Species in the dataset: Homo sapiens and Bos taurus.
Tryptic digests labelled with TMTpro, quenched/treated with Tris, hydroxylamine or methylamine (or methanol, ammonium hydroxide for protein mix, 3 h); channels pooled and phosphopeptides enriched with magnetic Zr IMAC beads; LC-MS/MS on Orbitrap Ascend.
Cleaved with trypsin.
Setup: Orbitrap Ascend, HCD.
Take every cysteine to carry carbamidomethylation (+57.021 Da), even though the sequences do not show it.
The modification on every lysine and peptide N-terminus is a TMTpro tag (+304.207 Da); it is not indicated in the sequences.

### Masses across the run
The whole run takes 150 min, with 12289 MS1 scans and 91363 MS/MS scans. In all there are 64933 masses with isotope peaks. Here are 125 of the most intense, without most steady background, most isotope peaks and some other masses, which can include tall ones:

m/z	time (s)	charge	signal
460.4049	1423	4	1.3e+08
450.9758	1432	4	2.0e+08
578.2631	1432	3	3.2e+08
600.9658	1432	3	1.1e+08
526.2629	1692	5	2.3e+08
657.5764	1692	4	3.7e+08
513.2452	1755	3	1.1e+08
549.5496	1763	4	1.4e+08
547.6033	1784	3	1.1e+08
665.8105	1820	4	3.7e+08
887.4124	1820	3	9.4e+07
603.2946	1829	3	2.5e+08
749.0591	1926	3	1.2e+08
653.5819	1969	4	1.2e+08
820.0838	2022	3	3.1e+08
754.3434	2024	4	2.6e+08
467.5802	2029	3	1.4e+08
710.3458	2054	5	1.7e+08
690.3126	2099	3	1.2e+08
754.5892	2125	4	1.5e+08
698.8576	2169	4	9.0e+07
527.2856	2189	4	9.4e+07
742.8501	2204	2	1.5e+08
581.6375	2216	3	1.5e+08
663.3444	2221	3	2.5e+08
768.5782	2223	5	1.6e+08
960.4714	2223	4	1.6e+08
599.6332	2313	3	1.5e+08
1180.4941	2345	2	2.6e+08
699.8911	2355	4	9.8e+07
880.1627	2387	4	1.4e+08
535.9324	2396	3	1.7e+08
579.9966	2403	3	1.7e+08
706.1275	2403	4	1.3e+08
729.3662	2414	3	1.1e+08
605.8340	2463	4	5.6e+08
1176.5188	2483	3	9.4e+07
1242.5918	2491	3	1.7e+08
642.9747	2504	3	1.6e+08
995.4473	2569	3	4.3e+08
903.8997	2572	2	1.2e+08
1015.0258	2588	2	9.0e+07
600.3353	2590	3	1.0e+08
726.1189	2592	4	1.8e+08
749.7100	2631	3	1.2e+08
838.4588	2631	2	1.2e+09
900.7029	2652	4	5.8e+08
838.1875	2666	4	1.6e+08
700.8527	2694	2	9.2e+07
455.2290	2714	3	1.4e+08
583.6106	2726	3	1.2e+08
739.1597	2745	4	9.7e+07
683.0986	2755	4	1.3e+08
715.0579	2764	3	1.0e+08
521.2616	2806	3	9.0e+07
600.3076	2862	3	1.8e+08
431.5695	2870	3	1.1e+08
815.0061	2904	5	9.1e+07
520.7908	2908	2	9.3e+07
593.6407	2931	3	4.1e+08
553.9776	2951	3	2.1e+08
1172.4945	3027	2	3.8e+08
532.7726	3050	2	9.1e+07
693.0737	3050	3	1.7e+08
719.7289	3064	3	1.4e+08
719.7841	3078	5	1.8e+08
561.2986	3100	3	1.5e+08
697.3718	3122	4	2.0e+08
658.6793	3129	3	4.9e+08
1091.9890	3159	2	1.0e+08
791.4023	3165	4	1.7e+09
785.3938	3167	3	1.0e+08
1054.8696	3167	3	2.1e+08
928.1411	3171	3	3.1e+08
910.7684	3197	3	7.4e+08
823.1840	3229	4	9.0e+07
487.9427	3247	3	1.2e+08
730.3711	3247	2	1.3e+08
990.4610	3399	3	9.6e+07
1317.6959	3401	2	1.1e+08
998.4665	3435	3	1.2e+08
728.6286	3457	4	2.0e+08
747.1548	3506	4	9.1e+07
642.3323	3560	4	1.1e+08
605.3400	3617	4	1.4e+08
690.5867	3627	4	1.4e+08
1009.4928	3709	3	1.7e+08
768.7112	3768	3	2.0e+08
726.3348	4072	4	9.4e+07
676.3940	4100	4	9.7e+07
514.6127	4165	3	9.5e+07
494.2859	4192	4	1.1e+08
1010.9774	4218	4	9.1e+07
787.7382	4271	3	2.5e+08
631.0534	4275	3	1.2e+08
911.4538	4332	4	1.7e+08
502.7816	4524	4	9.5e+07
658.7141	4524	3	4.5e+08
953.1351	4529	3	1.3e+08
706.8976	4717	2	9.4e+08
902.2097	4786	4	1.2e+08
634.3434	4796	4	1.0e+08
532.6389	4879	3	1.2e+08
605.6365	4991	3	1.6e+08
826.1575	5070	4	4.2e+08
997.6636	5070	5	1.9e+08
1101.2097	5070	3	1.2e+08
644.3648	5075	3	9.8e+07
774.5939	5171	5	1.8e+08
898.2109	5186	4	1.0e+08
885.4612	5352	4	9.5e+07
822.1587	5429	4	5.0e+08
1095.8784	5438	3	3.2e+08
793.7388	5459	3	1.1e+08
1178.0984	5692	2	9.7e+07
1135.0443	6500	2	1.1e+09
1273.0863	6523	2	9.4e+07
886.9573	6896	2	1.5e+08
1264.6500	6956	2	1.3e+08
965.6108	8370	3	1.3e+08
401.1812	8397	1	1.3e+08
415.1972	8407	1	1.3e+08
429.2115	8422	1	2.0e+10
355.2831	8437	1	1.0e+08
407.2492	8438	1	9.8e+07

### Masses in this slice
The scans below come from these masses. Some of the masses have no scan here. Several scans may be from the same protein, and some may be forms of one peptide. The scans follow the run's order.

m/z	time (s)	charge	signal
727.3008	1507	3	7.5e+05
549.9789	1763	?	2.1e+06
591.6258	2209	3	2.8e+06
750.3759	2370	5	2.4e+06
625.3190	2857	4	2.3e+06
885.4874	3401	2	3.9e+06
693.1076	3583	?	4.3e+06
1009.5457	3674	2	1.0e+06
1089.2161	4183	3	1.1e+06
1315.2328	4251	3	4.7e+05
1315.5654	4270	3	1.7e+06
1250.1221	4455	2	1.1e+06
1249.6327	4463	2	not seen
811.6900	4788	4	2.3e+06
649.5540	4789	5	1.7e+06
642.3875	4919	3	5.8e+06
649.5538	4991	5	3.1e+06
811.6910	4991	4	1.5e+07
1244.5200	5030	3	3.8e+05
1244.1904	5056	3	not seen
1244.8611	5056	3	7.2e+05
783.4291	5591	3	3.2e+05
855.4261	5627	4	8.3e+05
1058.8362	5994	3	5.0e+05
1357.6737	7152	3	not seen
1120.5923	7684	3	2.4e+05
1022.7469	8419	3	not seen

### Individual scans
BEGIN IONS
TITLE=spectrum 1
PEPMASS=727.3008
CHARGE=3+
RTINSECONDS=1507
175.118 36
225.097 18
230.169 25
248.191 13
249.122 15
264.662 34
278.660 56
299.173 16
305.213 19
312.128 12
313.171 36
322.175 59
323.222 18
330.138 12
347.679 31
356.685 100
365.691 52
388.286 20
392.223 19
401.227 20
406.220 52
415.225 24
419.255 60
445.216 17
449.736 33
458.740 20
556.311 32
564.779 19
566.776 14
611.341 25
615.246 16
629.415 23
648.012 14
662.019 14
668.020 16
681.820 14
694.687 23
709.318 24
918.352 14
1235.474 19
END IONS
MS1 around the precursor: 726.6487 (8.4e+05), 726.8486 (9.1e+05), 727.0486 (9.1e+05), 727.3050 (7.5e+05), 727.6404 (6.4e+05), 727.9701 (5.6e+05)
Ranking:
#1 GGHSS(ph)VSTESESSSFHSS [0.20]
#2 GGHSSVSTESESS(ph)SFHSS [0.20]
#3 GGHSSVSTESESSS(ph)FHSS [0.15]
#4 GGHSSVSTESES(ph)SSFHSS [0.15]
Same sequence; the site is what is uncertain.
From: C-X-C chemokine receptor type 4 (CXCR4, P61073), if the peptide is right
Labelled peaks for the leading candidate: [(225.097, "HS internal"), (278.660, "b3++"), (305.213, "intact tag"), (312.128, "y3-H2O"), (313.171, "b4-H2O++"), (322.175, "b4++"), (330.138, "y3"), (356.685, "b5-H3PO4++"), (406.220, "b6-H3PO4++"), (419.255, "b2"), (449.736, "b7-H3PO4++"), (556.311, "b3"), (564.779, "b9-H3PO4++")]

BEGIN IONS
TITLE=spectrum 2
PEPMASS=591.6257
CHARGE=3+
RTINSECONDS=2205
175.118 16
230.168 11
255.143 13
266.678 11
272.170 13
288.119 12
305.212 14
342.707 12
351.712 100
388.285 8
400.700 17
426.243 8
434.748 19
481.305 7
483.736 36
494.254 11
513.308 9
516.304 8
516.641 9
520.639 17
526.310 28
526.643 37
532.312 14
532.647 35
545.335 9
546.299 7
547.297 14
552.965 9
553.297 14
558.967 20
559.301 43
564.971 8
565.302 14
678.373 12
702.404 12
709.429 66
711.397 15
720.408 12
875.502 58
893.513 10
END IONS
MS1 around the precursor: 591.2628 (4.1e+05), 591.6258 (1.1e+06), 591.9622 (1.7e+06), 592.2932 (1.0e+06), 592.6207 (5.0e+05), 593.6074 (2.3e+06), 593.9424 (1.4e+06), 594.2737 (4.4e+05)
Ranking:
#1 ARST(ph)PS(ph)PVLQPR [0.80]
#2 ARS(ph)TPS(ph)PVLQPR [0.20]
Same sequence; the site is what is uncertain.
From: Histone-lysine N-methyltransferase, H3 lysine-79 specific (DOT1L, Q8TEK3)
Labelled peaks for the leading candidate: [(175.118, "y1"), (255.143, "y2-NH3"), (266.678, "b2++"), (272.170, "y2"), (305.212, "intact tag"), (351.712, "b4-H3PO4++"), (400.700, "b4++"), (483.736, "b6-H3PO4++"), (513.308, "y4"), (558.967, "p-H3PO4+++"), (709.429, "y6"), (875.502, "y8-H3PO4")]

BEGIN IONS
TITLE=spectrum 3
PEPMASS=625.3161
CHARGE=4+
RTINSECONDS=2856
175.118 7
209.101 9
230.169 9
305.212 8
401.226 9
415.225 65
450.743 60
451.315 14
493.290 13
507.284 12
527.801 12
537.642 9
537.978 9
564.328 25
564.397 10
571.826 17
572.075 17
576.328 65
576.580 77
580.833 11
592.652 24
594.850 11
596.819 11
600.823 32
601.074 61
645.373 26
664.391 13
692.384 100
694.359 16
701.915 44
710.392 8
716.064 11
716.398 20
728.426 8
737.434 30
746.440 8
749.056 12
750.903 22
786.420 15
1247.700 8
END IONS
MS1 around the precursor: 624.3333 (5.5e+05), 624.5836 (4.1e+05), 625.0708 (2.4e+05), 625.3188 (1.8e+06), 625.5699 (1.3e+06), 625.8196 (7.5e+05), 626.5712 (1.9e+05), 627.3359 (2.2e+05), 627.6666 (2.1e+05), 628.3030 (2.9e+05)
Ranking:
#1 TSAQHALTS(ph)VSRGSS(ph)LK [0.15]
#2 TSAQHALTSVS(ph)RGSS(ph)LK [0.15]
#3 TSAQHALTSVSRGS(ph)S(ph)LK [0.15]
#4 TSAQHALTSVS(ph)RGS(ph)SLK [0.10]
Same sequence; the site is what is uncertain.
From: C-X-C chemokine receptor type 4 (CXCR4, P61073), if the peptide is right
Labelled peaks for the leading candidate: [(209.101, "HA internal"), (305.212, "intact tag"), (415.225, "b5++"), (450.743, "b6++"), (451.315, "y1"), (493.290, "b2"), (507.284, "b7++"), (564.328, "b3"), (564.397, "y2"), (600.823, "p-H3PO4++++"), (601.074, "p-H3PO4++++ isotope"), (664.391, "a4"), (692.384, "b4"), (694.359, "y10-H3PO4++"), (750.903, "y11-H3PO4++"), (786.420, "y12-H3PO4++")]

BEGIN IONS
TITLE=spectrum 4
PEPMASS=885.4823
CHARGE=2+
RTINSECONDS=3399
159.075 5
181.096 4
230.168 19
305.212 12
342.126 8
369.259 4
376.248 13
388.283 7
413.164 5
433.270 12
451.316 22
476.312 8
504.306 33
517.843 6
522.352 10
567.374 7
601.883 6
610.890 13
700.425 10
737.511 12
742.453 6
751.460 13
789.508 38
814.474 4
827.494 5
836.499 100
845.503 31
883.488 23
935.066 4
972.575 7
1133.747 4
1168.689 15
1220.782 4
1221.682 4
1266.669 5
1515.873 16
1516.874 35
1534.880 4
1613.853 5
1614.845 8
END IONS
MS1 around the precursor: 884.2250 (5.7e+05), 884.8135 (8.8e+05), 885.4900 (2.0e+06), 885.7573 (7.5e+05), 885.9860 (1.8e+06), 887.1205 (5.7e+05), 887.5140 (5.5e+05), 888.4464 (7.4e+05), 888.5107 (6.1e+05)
Ranking:
#1 AGAPVGGS(ph)PGLAK [0.99]
From: Helicase SRCAP (SRCAP, Q6ZRS2)
Labelled peaks: [(305.212, "intact tag"), (376.248, "b1"), (433.270, "b2"), (451.316, "y1"), (476.312, "a3"), (504.306, "b3"), (522.352, "y2"), (700.425, "b5"), (789.508, "y5"), (814.474, "b7"), (836.499, "p-H3PO4++"), (883.488, "b8-H3PO4"), (972.575, "y8-H3PO4"), (1168.689, "y10-H3PO4"), (1221.682, "b12-H3PO4"), (1266.669, "y10")]

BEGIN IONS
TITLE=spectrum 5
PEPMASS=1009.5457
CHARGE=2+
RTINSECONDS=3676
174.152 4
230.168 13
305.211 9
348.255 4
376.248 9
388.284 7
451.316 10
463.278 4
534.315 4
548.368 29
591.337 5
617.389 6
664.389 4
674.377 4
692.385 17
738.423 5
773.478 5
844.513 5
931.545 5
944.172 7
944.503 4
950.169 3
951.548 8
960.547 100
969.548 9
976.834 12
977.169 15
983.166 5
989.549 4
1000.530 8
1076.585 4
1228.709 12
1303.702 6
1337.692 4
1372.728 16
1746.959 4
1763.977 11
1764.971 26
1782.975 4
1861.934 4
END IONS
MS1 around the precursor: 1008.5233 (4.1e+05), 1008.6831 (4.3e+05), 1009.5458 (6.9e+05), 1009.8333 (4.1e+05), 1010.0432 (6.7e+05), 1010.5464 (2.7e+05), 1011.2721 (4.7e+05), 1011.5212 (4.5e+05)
Ranking:
#1 ASAGTPSLSAGVS(ph)PK [0.90]
From: Histone-lysine N-methyltransferase, H3 lysine-79 specific (DOT1L, Q8TEK3)
Labelled peaks: [(305.211, "intact tag"), (348.255, "a1"), (376.248, "b1"), (451.316, "y1"), (463.278, "b2"), (534.315, "b3"), (548.368, "y2"), (591.337, "b4"), (617.389, "y3-H3PO4"), (664.389, "a5"), (674.377, "b5-H2O"), (692.385, "b5"), (773.478, "y5-H3PO4"), (844.513, "y6-H3PO4"), (931.545, "y7-H3PO4"), (960.547, "p-H3PO4++"), (989.549, "b8"), (1000.530, "p-H2O++"), (1076.585, "b9"), (1228.709, "y10-H3PO4"), (1303.702, "b12"), (1372.728, "b13-H3PO4")]

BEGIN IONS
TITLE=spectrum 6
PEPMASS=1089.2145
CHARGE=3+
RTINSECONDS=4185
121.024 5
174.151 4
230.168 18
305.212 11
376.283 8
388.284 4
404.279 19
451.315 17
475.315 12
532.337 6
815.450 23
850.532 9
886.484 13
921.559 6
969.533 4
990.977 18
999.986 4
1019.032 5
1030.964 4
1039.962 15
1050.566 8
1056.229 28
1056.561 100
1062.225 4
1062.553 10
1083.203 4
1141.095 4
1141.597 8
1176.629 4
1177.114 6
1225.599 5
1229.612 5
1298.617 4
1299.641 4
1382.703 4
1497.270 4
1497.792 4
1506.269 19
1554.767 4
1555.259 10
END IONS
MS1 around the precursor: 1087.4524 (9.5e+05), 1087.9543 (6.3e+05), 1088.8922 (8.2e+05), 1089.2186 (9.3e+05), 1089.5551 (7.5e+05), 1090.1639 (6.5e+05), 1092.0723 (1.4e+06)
Ranking:
#1 VAGPADAPMDS(ph)GAEEEKAGAATVK via the M+1 peak [0.90]
From: Histone-lysine N-methyltransferase, H3 lysine-79 specific (DOT1L, Q8TEK3)
Labelled peaks: [(305.212, "intact tag"), (376.283, "a1"), (404.279, "b1"), (451.315, "y1"), (475.315, "b2"), (532.337, "b3"), (815.450, "b6"), (850.532, "y6"), (886.484, "b7"), (921.559, "y7"), (969.533, "y14-H3PO4++"), (1056.229, "p-H3PO4+++"), (1056.561, "p-H3PO4+++ isotope"), (1083.203, "p-NH3+++"), (1141.095, "y17-H3PO4++"), (1141.597, "y17-H3PO4++ isotope"), (1225.599, "y18++"), (1229.612, "b10"), (1298.617, "b11-H3PO4")]

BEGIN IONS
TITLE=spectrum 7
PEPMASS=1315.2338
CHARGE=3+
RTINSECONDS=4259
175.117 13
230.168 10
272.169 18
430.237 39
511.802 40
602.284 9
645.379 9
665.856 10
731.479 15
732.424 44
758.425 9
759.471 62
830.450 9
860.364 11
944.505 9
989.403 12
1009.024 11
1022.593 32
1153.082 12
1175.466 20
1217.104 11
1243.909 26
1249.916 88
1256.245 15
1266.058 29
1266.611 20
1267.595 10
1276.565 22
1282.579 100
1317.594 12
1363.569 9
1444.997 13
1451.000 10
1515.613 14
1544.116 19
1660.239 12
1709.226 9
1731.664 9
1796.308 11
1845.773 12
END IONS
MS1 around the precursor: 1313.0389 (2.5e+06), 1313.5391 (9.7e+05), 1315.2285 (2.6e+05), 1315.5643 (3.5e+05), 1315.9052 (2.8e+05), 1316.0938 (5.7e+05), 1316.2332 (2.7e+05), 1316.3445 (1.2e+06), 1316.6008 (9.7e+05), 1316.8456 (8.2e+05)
Ranking:
#1 GRLQPPS(ph)PLGPEGSVEESEAEAS(ph)GEEEEGDGTPR [0.98]
From: Helicase SRCAP (SRCAP, Q6ZRS2)
Labelled peaks: [(175.117, "y1"), (272.169, "y2"), (430.237, "y4"), (511.802, "b7-H3PO4++"), (602.284, "y6"), (645.379, "b10-H3PO4++"), (665.856, "b9++"), (731.479, "a4"), (758.425, "b12-H3PO4++"), (759.471, "b4"), (830.450, "b14-H3PO4++"), (860.364, "y8"), (944.505, "b16-H3PO4++"), (989.403, "y9"), (1009.024, "b17-H3PO4++"), (1022.593, "b7-H3PO4"), (1175.466, "y11"), (1217.104, "b21-H3PO4++"), (1282.579, "p-H3PO4+++"), (1363.569, "y27-H3PO4++"), (1515.613, "y15-H3PO4"), (1544.116, "y30-H3PO4++"), (1731.664, "y17-H3PO4")]

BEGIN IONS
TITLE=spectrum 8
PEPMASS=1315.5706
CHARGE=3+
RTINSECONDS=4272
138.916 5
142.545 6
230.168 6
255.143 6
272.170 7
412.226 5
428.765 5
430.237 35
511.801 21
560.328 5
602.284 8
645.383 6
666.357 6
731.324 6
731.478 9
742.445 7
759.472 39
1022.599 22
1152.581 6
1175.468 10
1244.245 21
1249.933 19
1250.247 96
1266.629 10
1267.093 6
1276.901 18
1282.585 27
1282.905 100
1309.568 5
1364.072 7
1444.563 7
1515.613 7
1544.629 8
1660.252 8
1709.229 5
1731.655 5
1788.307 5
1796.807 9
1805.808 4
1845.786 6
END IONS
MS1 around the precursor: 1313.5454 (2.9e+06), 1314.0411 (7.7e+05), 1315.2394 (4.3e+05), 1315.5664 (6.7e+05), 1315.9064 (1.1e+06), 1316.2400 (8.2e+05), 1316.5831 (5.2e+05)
Ranking:
#1 GRLQPPS(ph)PLGPEGSVEESEAEAS(ph)GEEEEGDGTPR via the M+1 peak [0.90]
From: Helicase SRCAP (SRCAP, Q6ZRS2)
Labelled peaks: [(255.143, "y2-NH3"), (272.170, "y2"), (412.226, "y4-H2O"), (428.765, "b5++"), (430.237, "y4"), (511.801, "b7-H3PO4++"), (560.328, "b8-H3PO4++"), (602.284, "y6"), (645.383, "b10-H3PO4++"), (731.324, "y7"), (731.478, "a4"), (742.445, "b4-NH3"), (759.472, "b4"), (1022.599, "b7-H3PO4"), (1152.581, "b20-H3PO4++"), (1175.468, "y11"), (1444.563, "y14-H3PO4"), (1515.613, "y15-H3PO4")]

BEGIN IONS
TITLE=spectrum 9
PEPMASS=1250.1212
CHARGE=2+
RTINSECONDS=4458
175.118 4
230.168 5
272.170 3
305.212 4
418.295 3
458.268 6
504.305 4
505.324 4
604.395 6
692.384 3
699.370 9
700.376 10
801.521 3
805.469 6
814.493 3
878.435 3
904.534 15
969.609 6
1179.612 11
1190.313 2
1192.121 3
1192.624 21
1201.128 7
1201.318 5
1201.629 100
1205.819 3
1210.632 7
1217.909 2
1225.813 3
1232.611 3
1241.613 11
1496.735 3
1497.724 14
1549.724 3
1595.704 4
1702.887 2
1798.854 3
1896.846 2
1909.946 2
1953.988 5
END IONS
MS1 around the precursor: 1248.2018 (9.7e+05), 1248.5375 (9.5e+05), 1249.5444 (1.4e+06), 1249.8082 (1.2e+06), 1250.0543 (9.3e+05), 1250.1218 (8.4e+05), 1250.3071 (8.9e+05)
Ranking:
#1 GAASTLVPGVSETSAS(ph)PGSPSVR via the M+1 peak [0.55]
#2 GAASTLVPGVS(ph)ETSASPGSPSVR via the M+1 peak [0.15]
#3 GAASTLVPGVSETS(ph)ASPGSPSVR via the M+1 peak [0.10]
#4 GAASTLVPGVSET(ph)SASPGSPSVR via the M+1 peak [0.05]
Same sequence; the site is what is uncertain.
From: Helicase SRCAP (SRCAP, Q6ZRS2)
Labelled peaks for the leading candidate: [(175.118, "y1"), (305.212, "intact tag"), (458.268, "y4"), (504.305, "b3"), (692.384, "b5"), (699.370, "y7"), (700.376, "y7 isotope"), (805.469, "b6"), (904.534, "b7")]

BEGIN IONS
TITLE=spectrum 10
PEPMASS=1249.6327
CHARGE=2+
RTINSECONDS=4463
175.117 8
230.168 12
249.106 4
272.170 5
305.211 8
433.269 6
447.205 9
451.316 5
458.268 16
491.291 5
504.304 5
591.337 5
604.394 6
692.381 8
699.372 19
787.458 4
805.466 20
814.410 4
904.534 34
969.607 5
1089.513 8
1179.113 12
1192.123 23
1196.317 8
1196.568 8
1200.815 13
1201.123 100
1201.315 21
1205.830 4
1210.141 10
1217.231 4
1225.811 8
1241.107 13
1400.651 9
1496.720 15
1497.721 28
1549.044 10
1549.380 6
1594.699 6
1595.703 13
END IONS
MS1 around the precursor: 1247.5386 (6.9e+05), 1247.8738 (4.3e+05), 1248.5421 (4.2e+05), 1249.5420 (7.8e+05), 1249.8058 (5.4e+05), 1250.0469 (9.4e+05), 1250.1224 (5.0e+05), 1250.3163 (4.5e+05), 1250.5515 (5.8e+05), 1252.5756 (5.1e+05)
Ranking:
#1 GAASTLVPGVSETSAS(ph)PGSPSVR [0.55]
#2 GAASTLVPGVS(ph)ETSASPGSPSVR [0.15]
#3 GAASTLVPGVSETS(ph)ASPGSPSVR [0.10]
Same sequence; the site is what is uncertain.
From: Helicase SRCAP (SRCAP, Q6ZRS2)
Labelled peaks for the leading candidate: [(175.117, "y1"), (305.211, "intact tag"), (433.269, "b2"), (458.268, "y4"), (504.304, "b3"), (591.337, "b4"), (692.381, "b5"), (699.372, "y7"), (787.458, "b6-H2O"), (805.466, "b6"), (904.534, "b7"), (1241.107, "p-NH3++"), (1496.720, "y16-H3PO4"), (1497.721, "y16-H3PO4 isotope"), (1594.699, "y16")]

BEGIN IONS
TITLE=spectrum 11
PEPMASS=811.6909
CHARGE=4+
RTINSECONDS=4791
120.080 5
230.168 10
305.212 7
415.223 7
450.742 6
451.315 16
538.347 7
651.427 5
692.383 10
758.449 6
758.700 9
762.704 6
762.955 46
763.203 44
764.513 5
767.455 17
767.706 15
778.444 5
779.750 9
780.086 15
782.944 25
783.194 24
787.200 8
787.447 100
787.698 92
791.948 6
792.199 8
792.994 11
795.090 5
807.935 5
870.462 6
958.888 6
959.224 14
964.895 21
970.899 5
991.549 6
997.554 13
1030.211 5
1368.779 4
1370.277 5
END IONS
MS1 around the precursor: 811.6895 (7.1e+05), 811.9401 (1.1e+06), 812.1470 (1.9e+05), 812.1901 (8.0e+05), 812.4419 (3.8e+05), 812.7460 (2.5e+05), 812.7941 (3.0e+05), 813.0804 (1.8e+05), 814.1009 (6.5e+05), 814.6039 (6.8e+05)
Ranking:
#1 TSAQHALTS(ph)VSRGSS(ph)LKILSK [0.10]
#2 TSAQHALTSVS(ph)RGSS(ph)LKILSK [0.10]
#3 TSAQHALTS(ph)VSRGS(ph)SLKILSK [0.10]
#4 TSAQHALTS(ph)VS(ph)RGSSLKILSK [0.10]
Same sequence; the site is what is uncertain.
From: C-X-C chemokine receptor type 4 (CXCR4, P61073), if the peptide is right
Labelled peaks for the leading candidate: [(305.212, "intact tag"), (415.223, "b5++"), (450.742, "b6++"), (451.315, "y1"), (538.347, "y2"), (651.427, "y3"), (692.383, "b4"), (764.513, "y4"), (787.200, "p-H3PO4++++")]

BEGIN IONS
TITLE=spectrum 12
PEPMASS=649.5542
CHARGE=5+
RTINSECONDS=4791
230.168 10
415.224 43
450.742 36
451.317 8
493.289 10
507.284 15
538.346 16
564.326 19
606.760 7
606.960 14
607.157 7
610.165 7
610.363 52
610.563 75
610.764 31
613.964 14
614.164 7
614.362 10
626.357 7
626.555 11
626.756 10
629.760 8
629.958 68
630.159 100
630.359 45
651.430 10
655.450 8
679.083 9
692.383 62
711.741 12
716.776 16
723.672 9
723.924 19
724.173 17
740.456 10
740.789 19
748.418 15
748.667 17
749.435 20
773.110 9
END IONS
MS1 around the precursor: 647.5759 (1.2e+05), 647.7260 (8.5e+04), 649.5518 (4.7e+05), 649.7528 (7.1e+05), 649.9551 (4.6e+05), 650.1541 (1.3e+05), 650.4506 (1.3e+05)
Ranking:
#1 TSAQHALTS(ph)VSRGSS(ph)LKILSK [0.15]
#2 TSAQHALTSVS(ph)RGSS(ph)LKILSK [0.15]
#3 TSAQHALTSVSRGS(ph)S(ph)LKILSK [0.15]
#4 TSAQHALTS(ph)VS(ph)RGSSLKILSK [0.10]
Same sequence; the site is what is uncertain.
From: C-X-C chemokine receptor type 4 (CXCR4, P61073), if the peptide is right
Labelled peaks for the leading candidate: [(415.224, "b5++"), (450.742, "b6++"), (451.317, "y1"), (493.289, "b2"), (507.284, "b7++"), (538.346, "y2"), (564.326, "b3"), (629.958, "p-H3PO4^5"), (630.159, "p-H3PO4^5 isotope"), (630.359, "p-H3PO4^5 2nd isotope"), (651.430, "y3"), (655.450, "y6++"), (692.383, "b4")]

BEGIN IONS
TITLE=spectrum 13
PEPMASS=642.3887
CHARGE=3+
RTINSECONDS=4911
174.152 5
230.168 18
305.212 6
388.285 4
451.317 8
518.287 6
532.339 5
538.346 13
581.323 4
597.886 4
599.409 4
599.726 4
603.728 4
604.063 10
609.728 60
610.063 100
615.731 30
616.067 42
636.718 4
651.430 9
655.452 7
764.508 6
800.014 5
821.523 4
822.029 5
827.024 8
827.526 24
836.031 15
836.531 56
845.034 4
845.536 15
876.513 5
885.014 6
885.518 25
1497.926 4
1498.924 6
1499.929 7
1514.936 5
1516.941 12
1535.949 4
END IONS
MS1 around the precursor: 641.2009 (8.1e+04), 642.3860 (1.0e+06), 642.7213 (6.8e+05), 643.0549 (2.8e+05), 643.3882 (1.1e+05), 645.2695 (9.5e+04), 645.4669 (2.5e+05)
Ranking:
#1 GSS(ph)LKILSK [0.55]
#2 GS(ph)SLKILSK [0.40]
Same sequence; the site is what is uncertain.
From: C-X-C chemokine receptor type 4 (CXCR4, P61073)
Labelled peaks for the leading candidate: [(305.212, "intact tag"), (451.317, "y1"), (518.287, "b3-H3PO4"), (532.339, "b5-H3PO4++"), (538.346, "y2"), (581.323, "b5++"), (609.728, "p-H3PO4+++"), (610.063, "p-H3PO4+++ isotope"), (636.718, "p-NH3+++"), (651.430, "y3"), (655.452, "y6++"), (764.508, "y4")]

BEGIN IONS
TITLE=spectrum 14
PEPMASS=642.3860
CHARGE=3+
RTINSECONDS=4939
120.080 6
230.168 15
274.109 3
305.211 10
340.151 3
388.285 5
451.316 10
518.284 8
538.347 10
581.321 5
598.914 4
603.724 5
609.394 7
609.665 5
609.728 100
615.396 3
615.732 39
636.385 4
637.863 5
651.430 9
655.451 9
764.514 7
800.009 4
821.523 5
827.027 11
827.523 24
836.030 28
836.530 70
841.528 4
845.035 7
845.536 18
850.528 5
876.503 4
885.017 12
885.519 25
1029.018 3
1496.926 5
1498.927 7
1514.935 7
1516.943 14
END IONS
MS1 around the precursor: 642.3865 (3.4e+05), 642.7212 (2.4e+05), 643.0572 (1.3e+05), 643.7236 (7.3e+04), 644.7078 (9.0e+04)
Ranking:
#1 GSS(ph)LKILSK [0.55]
#2 GS(ph)SLKILSK [0.40]
Same sequence; the site is what is uncertain.
From: C-X-C chemokine receptor type 4 (CXCR4, P61073)
Labelled peaks for the leading candidate: [(305.211, "intact tag"), (451.316, "y1"), (518.284, "b3-H3PO4"), (538.347, "y2"), (581.321, "b5++"), (598.914, "y5++"), (609.728, "p-H3PO4+++"), (636.385, "p-H2O+++"), (637.863, "b6++"), (651.430, "y3"), (655.451, "y6++"), (764.514, "y4")]

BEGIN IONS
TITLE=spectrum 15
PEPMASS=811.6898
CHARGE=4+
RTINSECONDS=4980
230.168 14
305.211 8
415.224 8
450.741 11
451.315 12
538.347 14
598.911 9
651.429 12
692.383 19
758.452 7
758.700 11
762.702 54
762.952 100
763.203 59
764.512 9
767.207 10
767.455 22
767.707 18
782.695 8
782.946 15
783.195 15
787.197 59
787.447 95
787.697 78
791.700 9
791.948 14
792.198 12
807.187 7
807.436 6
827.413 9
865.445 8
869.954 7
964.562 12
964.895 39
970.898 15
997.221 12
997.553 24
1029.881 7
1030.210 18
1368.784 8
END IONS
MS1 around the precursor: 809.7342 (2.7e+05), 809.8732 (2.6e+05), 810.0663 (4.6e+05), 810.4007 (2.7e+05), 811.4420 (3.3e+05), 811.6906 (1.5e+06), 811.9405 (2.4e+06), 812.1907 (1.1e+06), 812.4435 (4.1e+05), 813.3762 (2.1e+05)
Ranking:
#1 TSAQHALTS(ph)VS(ph)RGSSLKILSK [0.10]
#2 TSAQHALTS(ph)VSRGS(ph)SLKILSK [0.10]
#3 TSAQHALTS(ph)VSRGSS(ph)LKILSK [0.10]
#4 TSAQHALTSVS(ph)RGS(ph)SLKILSK [0.10]
Same sequence; the site is what is uncertain.
From: C-X-C chemokine receptor type 4 (CXCR4, P61073), if the peptide is right
Labelled peaks for the leading candidate: [(305.211, "intact tag"), (415.224, "b5++"), (450.741, "b6++"), (451.315, "y1"), (538.347, "y2"), (598.911, "y5++"), (651.429, "y3"), (692.383, "b4"), (764.512, "y4"), (787.197, "p-H3PO4++++"), (787.447, "p-H3PO4++++ isotope"), (787.697, "p-H3PO4++++ 2nd isotope"), (807.187, "p-H2O++++"), (807.436, "p-NH3++++"), (827.413, "b17+++")]

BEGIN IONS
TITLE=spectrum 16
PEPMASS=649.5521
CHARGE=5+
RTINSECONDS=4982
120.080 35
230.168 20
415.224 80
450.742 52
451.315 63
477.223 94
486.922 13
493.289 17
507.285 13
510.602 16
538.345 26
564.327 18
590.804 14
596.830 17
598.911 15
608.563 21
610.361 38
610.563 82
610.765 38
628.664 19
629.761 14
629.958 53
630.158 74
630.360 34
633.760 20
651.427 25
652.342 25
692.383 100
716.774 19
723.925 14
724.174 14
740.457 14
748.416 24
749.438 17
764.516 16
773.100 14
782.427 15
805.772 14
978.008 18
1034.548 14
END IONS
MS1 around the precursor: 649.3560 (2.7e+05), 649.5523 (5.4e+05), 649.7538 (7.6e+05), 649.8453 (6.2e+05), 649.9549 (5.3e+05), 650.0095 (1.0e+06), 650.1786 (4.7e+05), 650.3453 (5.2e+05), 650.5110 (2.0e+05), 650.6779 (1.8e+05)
Ranking:
#1 TSAQHALTS(ph)VS(ph)RGSSLKILSK [0.15]
#2 TSAQHALTS(ph)VSRGS(ph)SLKILSK [0.15]
#3 TSAQHALTS(ph)VSRGSS(ph)LKILSK [0.15]
#4 TSAQHALTSVS(ph)RGS(ph)SLKILSK [0.10]
Same sequence; the site is what is uncertain.
From: C-X-C chemokine receptor type 4 (CXCR4, P61073), if the peptide is right
Labelled peaks for the leading candidate: [(415.224, "b5++"), (450.742, "b6++"), (451.315, "y1"), (493.289, "b2"), (507.285, "b7++"), (538.345, "y2"), (564.327, "b3"), (598.911, "y5++"), (629.958, "p-H3PO4^5"), (630.158, "p-H3PO4^5 isotope"), (630.360, "p-H3PO4^5 2nd isotope"), (651.427, "y3"), (692.383, "b4"), (764.516, "y4"), (805.772, "y16+++")]

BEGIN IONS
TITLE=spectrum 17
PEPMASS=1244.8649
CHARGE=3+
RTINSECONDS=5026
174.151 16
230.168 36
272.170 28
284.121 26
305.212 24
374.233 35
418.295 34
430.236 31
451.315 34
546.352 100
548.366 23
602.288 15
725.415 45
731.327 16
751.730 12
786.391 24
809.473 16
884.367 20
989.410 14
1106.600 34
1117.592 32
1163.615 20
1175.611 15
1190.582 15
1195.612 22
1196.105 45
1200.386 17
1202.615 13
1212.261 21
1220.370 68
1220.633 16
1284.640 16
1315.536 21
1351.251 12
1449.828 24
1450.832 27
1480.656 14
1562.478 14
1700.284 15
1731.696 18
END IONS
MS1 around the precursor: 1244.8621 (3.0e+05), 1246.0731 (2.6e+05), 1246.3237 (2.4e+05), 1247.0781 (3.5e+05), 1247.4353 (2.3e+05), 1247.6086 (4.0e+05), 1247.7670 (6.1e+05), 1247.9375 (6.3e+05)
Ranking:
#1 LQPPS(ph)PLGPEGSVEESEAEAS(ph)GEEEEGDGTPR via the M+2 peak [0.85]
From: Helicase SRCAP (SRCAP, Q6ZRS2)
Labelled peaks: [(272.170, "y2"), (284.121, "GPE internal"), (305.212, "intact tag"), (418.295, "b1"), (430.236, "y4"), (546.352, "b2"), (602.288, "y6"), (731.327, "y7"), (809.473, "b5-H3PO4"), (989.410, "y9"), (1117.592, "b7"), (1315.536, "y13-H3PO4"), (1731.696, "y17-H3PO4")]

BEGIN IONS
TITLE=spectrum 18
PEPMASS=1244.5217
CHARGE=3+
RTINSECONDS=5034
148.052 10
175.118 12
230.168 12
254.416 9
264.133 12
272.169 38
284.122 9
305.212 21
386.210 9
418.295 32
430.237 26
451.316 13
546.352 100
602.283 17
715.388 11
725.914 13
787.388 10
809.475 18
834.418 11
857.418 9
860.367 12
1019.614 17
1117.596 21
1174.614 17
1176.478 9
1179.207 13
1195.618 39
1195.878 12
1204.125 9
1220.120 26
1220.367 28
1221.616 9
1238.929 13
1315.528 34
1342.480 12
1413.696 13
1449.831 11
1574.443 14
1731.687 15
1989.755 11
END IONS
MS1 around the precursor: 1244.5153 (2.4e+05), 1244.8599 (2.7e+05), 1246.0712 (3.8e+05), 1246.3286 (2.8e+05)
Ranking:
#1 LQPPS(ph)PLGPEGSVEESEAEAS(ph)GEEEEGDGTPR via the M+1 peak [0.85]
From: Helicase SRCAP (SRCAP, Q6ZRS2)
Labelled peaks: [(175.118, "y1"), (264.133, "y5-H2O++"), (272.169, "y2"), (284.122, "GPE internal"), (305.212, "intact tag"), (418.295, "b1"), (430.237, "y4"), (546.352, "b2"), (602.283, "y6"), (809.475, "b5-H3PO4"), (860.367, "y8"), (1019.614, "b7-H3PO4"), (1117.596, "b7"), (1174.614, "b8"), (1315.528, "y13-H3PO4"), (1342.480, "y12"), (1731.687, "y17-H3PO4"), (1989.755, "y19-H3PO4")]

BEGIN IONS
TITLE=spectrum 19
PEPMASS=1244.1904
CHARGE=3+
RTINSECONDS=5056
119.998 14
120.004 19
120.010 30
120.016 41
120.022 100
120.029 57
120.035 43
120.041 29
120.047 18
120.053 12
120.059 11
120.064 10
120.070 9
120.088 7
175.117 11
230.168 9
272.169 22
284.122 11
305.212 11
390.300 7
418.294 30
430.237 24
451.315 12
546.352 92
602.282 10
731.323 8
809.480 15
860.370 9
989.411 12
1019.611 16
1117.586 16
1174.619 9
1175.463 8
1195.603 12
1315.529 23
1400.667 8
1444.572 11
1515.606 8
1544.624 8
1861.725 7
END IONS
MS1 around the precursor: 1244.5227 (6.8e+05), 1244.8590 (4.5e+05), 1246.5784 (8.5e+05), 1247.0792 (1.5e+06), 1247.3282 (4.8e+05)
Against scan 7, this peptide measures about 213.13 Da lighter. The peaks in common include that scan's y1, y2, y4, y6, y8, y9 and y11. Shifted by that mass: that scan's b4 to 546.352 (b2 here).
Ranking:
#1 LQPPS(ph)PLGPEGSVEESEAEAS(ph)GEEEEGDGTPR [0.99]
From: Helicase SRCAP (SRCAP, Q6ZRS2)
Labelled peaks: [(175.117, "y1"), (272.169, "y2"), (284.122, "GPE internal"), (305.212, "intact tag"), (390.300, "a1"), (418.294, "b1"), (430.237, "y4"), (546.352, "b2"), (602.282, "y6"), (731.323, "y7"), (809.480, "b5-H3PO4"), (860.370, "y8"), (989.411, "y9"), (1019.611, "b7-H3PO4"), (1117.586, "b7"), (1174.619, "b8"), (1175.463, "y11"), (1315.529, "y13-H3PO4"), (1444.572, "y14-H3PO4"), (1515.606, "y15-H3PO4")]

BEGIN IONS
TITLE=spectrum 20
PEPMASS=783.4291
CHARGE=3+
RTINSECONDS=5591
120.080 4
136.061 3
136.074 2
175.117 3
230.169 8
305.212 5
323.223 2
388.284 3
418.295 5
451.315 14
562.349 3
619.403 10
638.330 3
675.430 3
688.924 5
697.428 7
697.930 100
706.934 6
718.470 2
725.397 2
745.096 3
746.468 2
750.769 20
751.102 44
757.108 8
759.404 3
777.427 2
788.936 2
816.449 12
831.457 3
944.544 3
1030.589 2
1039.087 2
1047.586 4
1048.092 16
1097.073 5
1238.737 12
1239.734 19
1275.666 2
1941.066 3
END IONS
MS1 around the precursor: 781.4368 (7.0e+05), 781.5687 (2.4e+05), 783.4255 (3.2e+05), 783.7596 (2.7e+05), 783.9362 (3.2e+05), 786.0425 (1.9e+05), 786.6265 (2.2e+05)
Ranking:
#1 LSGLAAPDYTRLS(ph)PAK [0.90]
From: Histone-lysine N-methyltransferase, H3 lysine-79 specific (DOT1L, Q8TEK3)
Labelled peaks: [(136.074, "imm Y"), (305.212, "intact tag"), (418.295, "b1"), (451.315, "y1"), (562.349, "b3"), (619.403, "y3"), (675.430, "b4"), (718.470, "a5"), (725.397, "b11++"), (746.468, "b5"), (750.769, "p-H3PO4+++"), (751.102, "p-H3PO4+++ isotope"), (777.427, "p-H2O+++"), (816.449, "b13-H3PO4++"), (1275.666, "b10-H2O")]

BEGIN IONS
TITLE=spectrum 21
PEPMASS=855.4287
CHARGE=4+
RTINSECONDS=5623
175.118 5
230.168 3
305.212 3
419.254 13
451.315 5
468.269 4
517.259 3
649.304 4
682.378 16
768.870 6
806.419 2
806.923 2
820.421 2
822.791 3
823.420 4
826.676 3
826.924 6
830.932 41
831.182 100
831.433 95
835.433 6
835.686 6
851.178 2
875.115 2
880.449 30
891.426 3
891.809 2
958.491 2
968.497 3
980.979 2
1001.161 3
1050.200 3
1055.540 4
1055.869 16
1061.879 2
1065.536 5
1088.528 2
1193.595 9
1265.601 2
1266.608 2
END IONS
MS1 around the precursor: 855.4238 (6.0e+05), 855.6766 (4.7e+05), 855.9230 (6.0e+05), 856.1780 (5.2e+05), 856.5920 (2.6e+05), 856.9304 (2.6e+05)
Ranking:
#1 NPPS(ph)PRPSQLPVLDRDSTSVLESCGLGR [0.90]
From: Helicase SRCAP (SRCAP, Q6ZRS2)
Labelled peaks: [(175.118, "y1"), (305.212, "intact tag"), (419.254, "b1"), (468.269, "b6-H3PO4++"), (517.259, "b6++"), (649.304, "y6"), (682.378, "b4-H3PO4"), (768.870, "y14++"), (830.932, "p-H3PO4++++"), (831.182, "p-H3PO4++++ isotope"), (831.433, "p-H3PO4++++ 2nd isotope"), (880.449, "y24+++"), (891.426, "y8"), (980.979, "y18++"), (1193.595, "y22++"), (1265.601, "y12"), (1266.608, "y12 isotope")]

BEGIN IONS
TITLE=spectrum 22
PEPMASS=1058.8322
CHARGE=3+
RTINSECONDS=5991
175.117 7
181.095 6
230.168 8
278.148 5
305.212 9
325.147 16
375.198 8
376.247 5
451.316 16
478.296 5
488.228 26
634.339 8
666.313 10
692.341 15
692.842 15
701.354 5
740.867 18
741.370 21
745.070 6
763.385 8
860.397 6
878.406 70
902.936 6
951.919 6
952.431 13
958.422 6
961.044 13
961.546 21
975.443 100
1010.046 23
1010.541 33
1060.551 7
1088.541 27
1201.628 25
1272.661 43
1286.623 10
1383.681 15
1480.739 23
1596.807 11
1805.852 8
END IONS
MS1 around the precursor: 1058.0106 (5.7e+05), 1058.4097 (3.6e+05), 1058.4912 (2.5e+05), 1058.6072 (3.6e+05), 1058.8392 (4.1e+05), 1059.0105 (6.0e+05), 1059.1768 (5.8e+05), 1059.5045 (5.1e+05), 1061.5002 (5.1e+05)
Ranking:
#1 AGSNEDPILAPSGT(ph)PPPTIPPDETFGGR [0.70]
#2 AGSNEDPILAPS(ph)GTPPPTIPPDETFGGR [0.20]
Same sequence; the site is what is uncertain.
From: Proline-, glutamic acid- and leucine-rich protein 1 (PELP1, Q8IZL8)
Labelled peaks for the leading candidate: [(175.117, "y1"), (305.212, "intact tag"), (325.147, "y6-NH3++"), (376.247, "b1"), (488.228, "y9++"), (634.339, "b4"), (666.313, "y6"), (692.341, "y13++"), (692.842, "y13++ isotope"), (740.867, "y14++"), (741.370, "y14++ isotope"), (763.385, "b5"), (860.397, "b6-H2O"), (878.406, "b6"), (902.936, "y18-H3PO4++"), (951.919, "y18++"), (958.422, "y9-NH3"), (975.443, "y9"), (1060.551, "a8"), (1088.541, "b8"), (1201.628, "b9"), (1272.661, "b10"), (1286.623, "y12"), (1383.681, "y13"), (1480.739, "y14"), (1596.807, "b14-H3PO4")]

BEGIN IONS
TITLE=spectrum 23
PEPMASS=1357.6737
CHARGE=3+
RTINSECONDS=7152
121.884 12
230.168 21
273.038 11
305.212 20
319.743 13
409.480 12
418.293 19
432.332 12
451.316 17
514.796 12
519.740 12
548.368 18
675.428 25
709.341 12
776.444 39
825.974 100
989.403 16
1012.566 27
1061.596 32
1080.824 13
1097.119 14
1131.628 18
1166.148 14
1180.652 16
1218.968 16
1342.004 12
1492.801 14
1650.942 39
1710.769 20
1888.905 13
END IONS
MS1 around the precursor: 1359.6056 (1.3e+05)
Ranking: unassigned

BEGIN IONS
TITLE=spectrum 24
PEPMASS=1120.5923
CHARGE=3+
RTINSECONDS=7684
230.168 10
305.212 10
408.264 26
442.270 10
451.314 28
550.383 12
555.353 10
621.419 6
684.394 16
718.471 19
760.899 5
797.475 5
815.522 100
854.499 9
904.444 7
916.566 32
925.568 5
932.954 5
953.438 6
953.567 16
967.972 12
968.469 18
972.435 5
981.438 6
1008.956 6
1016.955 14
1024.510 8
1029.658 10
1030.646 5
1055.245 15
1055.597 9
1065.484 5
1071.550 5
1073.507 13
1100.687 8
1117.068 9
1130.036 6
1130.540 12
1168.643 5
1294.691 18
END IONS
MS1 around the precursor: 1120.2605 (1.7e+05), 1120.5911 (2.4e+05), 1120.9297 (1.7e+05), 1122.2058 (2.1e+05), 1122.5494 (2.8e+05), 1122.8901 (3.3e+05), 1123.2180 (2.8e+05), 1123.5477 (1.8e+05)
Ranking:
#1 HIELGVTGGGS(ph)PENGDGALLAITPPAVK via the M+1 peak [0.95]
From: Helicase SRCAP (SRCAP, Q6ZRS2)
Labelled peaks: [(305.212, "intact tag"), (408.264, "y5++"), (442.270, "b1"), (451.314, "y1"), (550.383, "y2"), (555.353, "b2"), (621.419, "y3"), (684.394, "b3"), (718.471, "y4"), (760.899, "b13-H3PO4++"), (797.475, "b4"), (815.522, "y5"), (854.499, "b5"), (916.566, "y6"), (925.568, "a6"), (953.567, "b6"), (967.972, "b18-H3PO4++"), (968.469, "b18-H3PO4++ isotope"), (972.435, "b17-H2O++"), (981.438, "b17++"), (1016.955, "b18++"), (1024.510, "b19-H3PO4++"), (1029.658, "y7"), (1073.507, "b19++"), (1100.687, "y8"), (1130.036, "b20++"), (1130.540, "b20++ isotope"), (1168.643, "b9"), (1294.691, "b11-H3PO4")]

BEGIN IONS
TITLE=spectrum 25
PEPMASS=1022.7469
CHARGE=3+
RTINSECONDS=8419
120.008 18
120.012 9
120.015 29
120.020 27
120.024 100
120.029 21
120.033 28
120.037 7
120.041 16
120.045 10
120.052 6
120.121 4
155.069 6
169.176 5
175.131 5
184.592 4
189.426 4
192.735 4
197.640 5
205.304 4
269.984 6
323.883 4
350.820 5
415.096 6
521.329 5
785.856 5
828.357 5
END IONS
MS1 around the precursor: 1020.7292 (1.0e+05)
Ranking: no reliable match

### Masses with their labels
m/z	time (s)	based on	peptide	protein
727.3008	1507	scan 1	GGHSS(ph)VSTESESSSFHSS (only a guess)	CXCR4, if the peptide is right
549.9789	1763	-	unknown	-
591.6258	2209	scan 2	ARST(ph)PS(ph)PVLQPR (site uncertain)	DOT1L
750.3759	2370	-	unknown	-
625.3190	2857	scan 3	TSAQHALTS(ph)VSRGSS(ph)LK (only a guess)	CXCR4, if the peptide is right
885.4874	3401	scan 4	AGAPVGGS(ph)PGLAK	SRCAP
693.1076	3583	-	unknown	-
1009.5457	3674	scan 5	ASAGTPSLSAGVS(ph)PK	DOT1L
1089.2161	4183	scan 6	VAGPADAPMDS(ph)GAEEEKAGAATVK via the M+1 peak	DOT1L
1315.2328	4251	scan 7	GRLQPPS(ph)PLGPEGSVEESEAEAS(ph)GEEEEGDGTPR	SRCAP
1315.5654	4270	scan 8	GRLQPPS(ph)PLGPEGSVEESEAEAS(ph)GEEEEGDGTPR via the M+1 peak	SRCAP
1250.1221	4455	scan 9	GAASTLVPGVSETSAS(ph)PGSPSVR via the M+1 peak (site uncertain)	SRCAP
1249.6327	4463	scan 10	GAASTLVPGVSETSAS(ph)PGSPSVR (site uncertain)	SRCAP
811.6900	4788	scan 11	TSAQHALTS(ph)VSRGSS(ph)LKILSK (only a guess)	CXCR4, if the peptide is right
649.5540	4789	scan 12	TSAQHALTS(ph)VSRGSS(ph)LKILSK (only a guess)	CXCR4, if the peptide is right
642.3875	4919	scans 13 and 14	GSS(ph)LKILSK (site uncertain)	CXCR4
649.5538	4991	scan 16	TSAQHALTS(ph)VS(ph)RGSSLKILSK (only a guess)	CXCR4, if the peptide is right
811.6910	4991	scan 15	TSAQHALTS(ph)VS(ph)RGSSLKILSK (only a guess)	CXCR4, if the peptide is right
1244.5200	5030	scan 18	LQPPS(ph)PLGPEGSVEESEAEAS(ph)GEEEEGDGTPR via the M+1 peak	SRCAP
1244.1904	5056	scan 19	LQPPS(ph)PLGPEGSVEESEAEAS(ph)GEEEEGDGTPR	SRCAP
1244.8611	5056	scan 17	LQPPS(ph)PLGPEGSVEESEAEAS(ph)GEEEEGDGTPR via the M+2 peak	SRCAP
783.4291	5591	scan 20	LSGLAAPDYTRLS(ph)PAK	DOT1L
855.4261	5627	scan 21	NPPS(ph)PRPSQLPVLDRDSTSVLESCGLGR	SRCAP
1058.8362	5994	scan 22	AGSNEDPILAPSGT(ph)PPPTIPPDETFGGR (site uncertain)	PELP1
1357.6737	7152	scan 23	unknown	-
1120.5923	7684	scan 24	HIELGVTGGGS(ph)PENGDGALLAITPPAVK via the M+1 peak	SRCAP
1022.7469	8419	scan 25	unknown	-

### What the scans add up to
- Scans 2, 5, 6 and 20: 4 peptides of Histone-lysine N-methyltransferase, H3 lysine-79 specific (DOT1L, Q8TEK3). These scans cover residues 364-387, 763-778, 897-908 and 1092-1106 of its 1537 residues.
- Scans 4, 7, 8, 9, 10, 17, 18, 19, 21 and 24: 6 peptides of Helicase SRCAP (SRCAP, Q6ZRS2). These scans cover residues 2772-2794, 2830-2857, 3013-3040, 3141-3153 and 3155-3188 of its 3230 residues.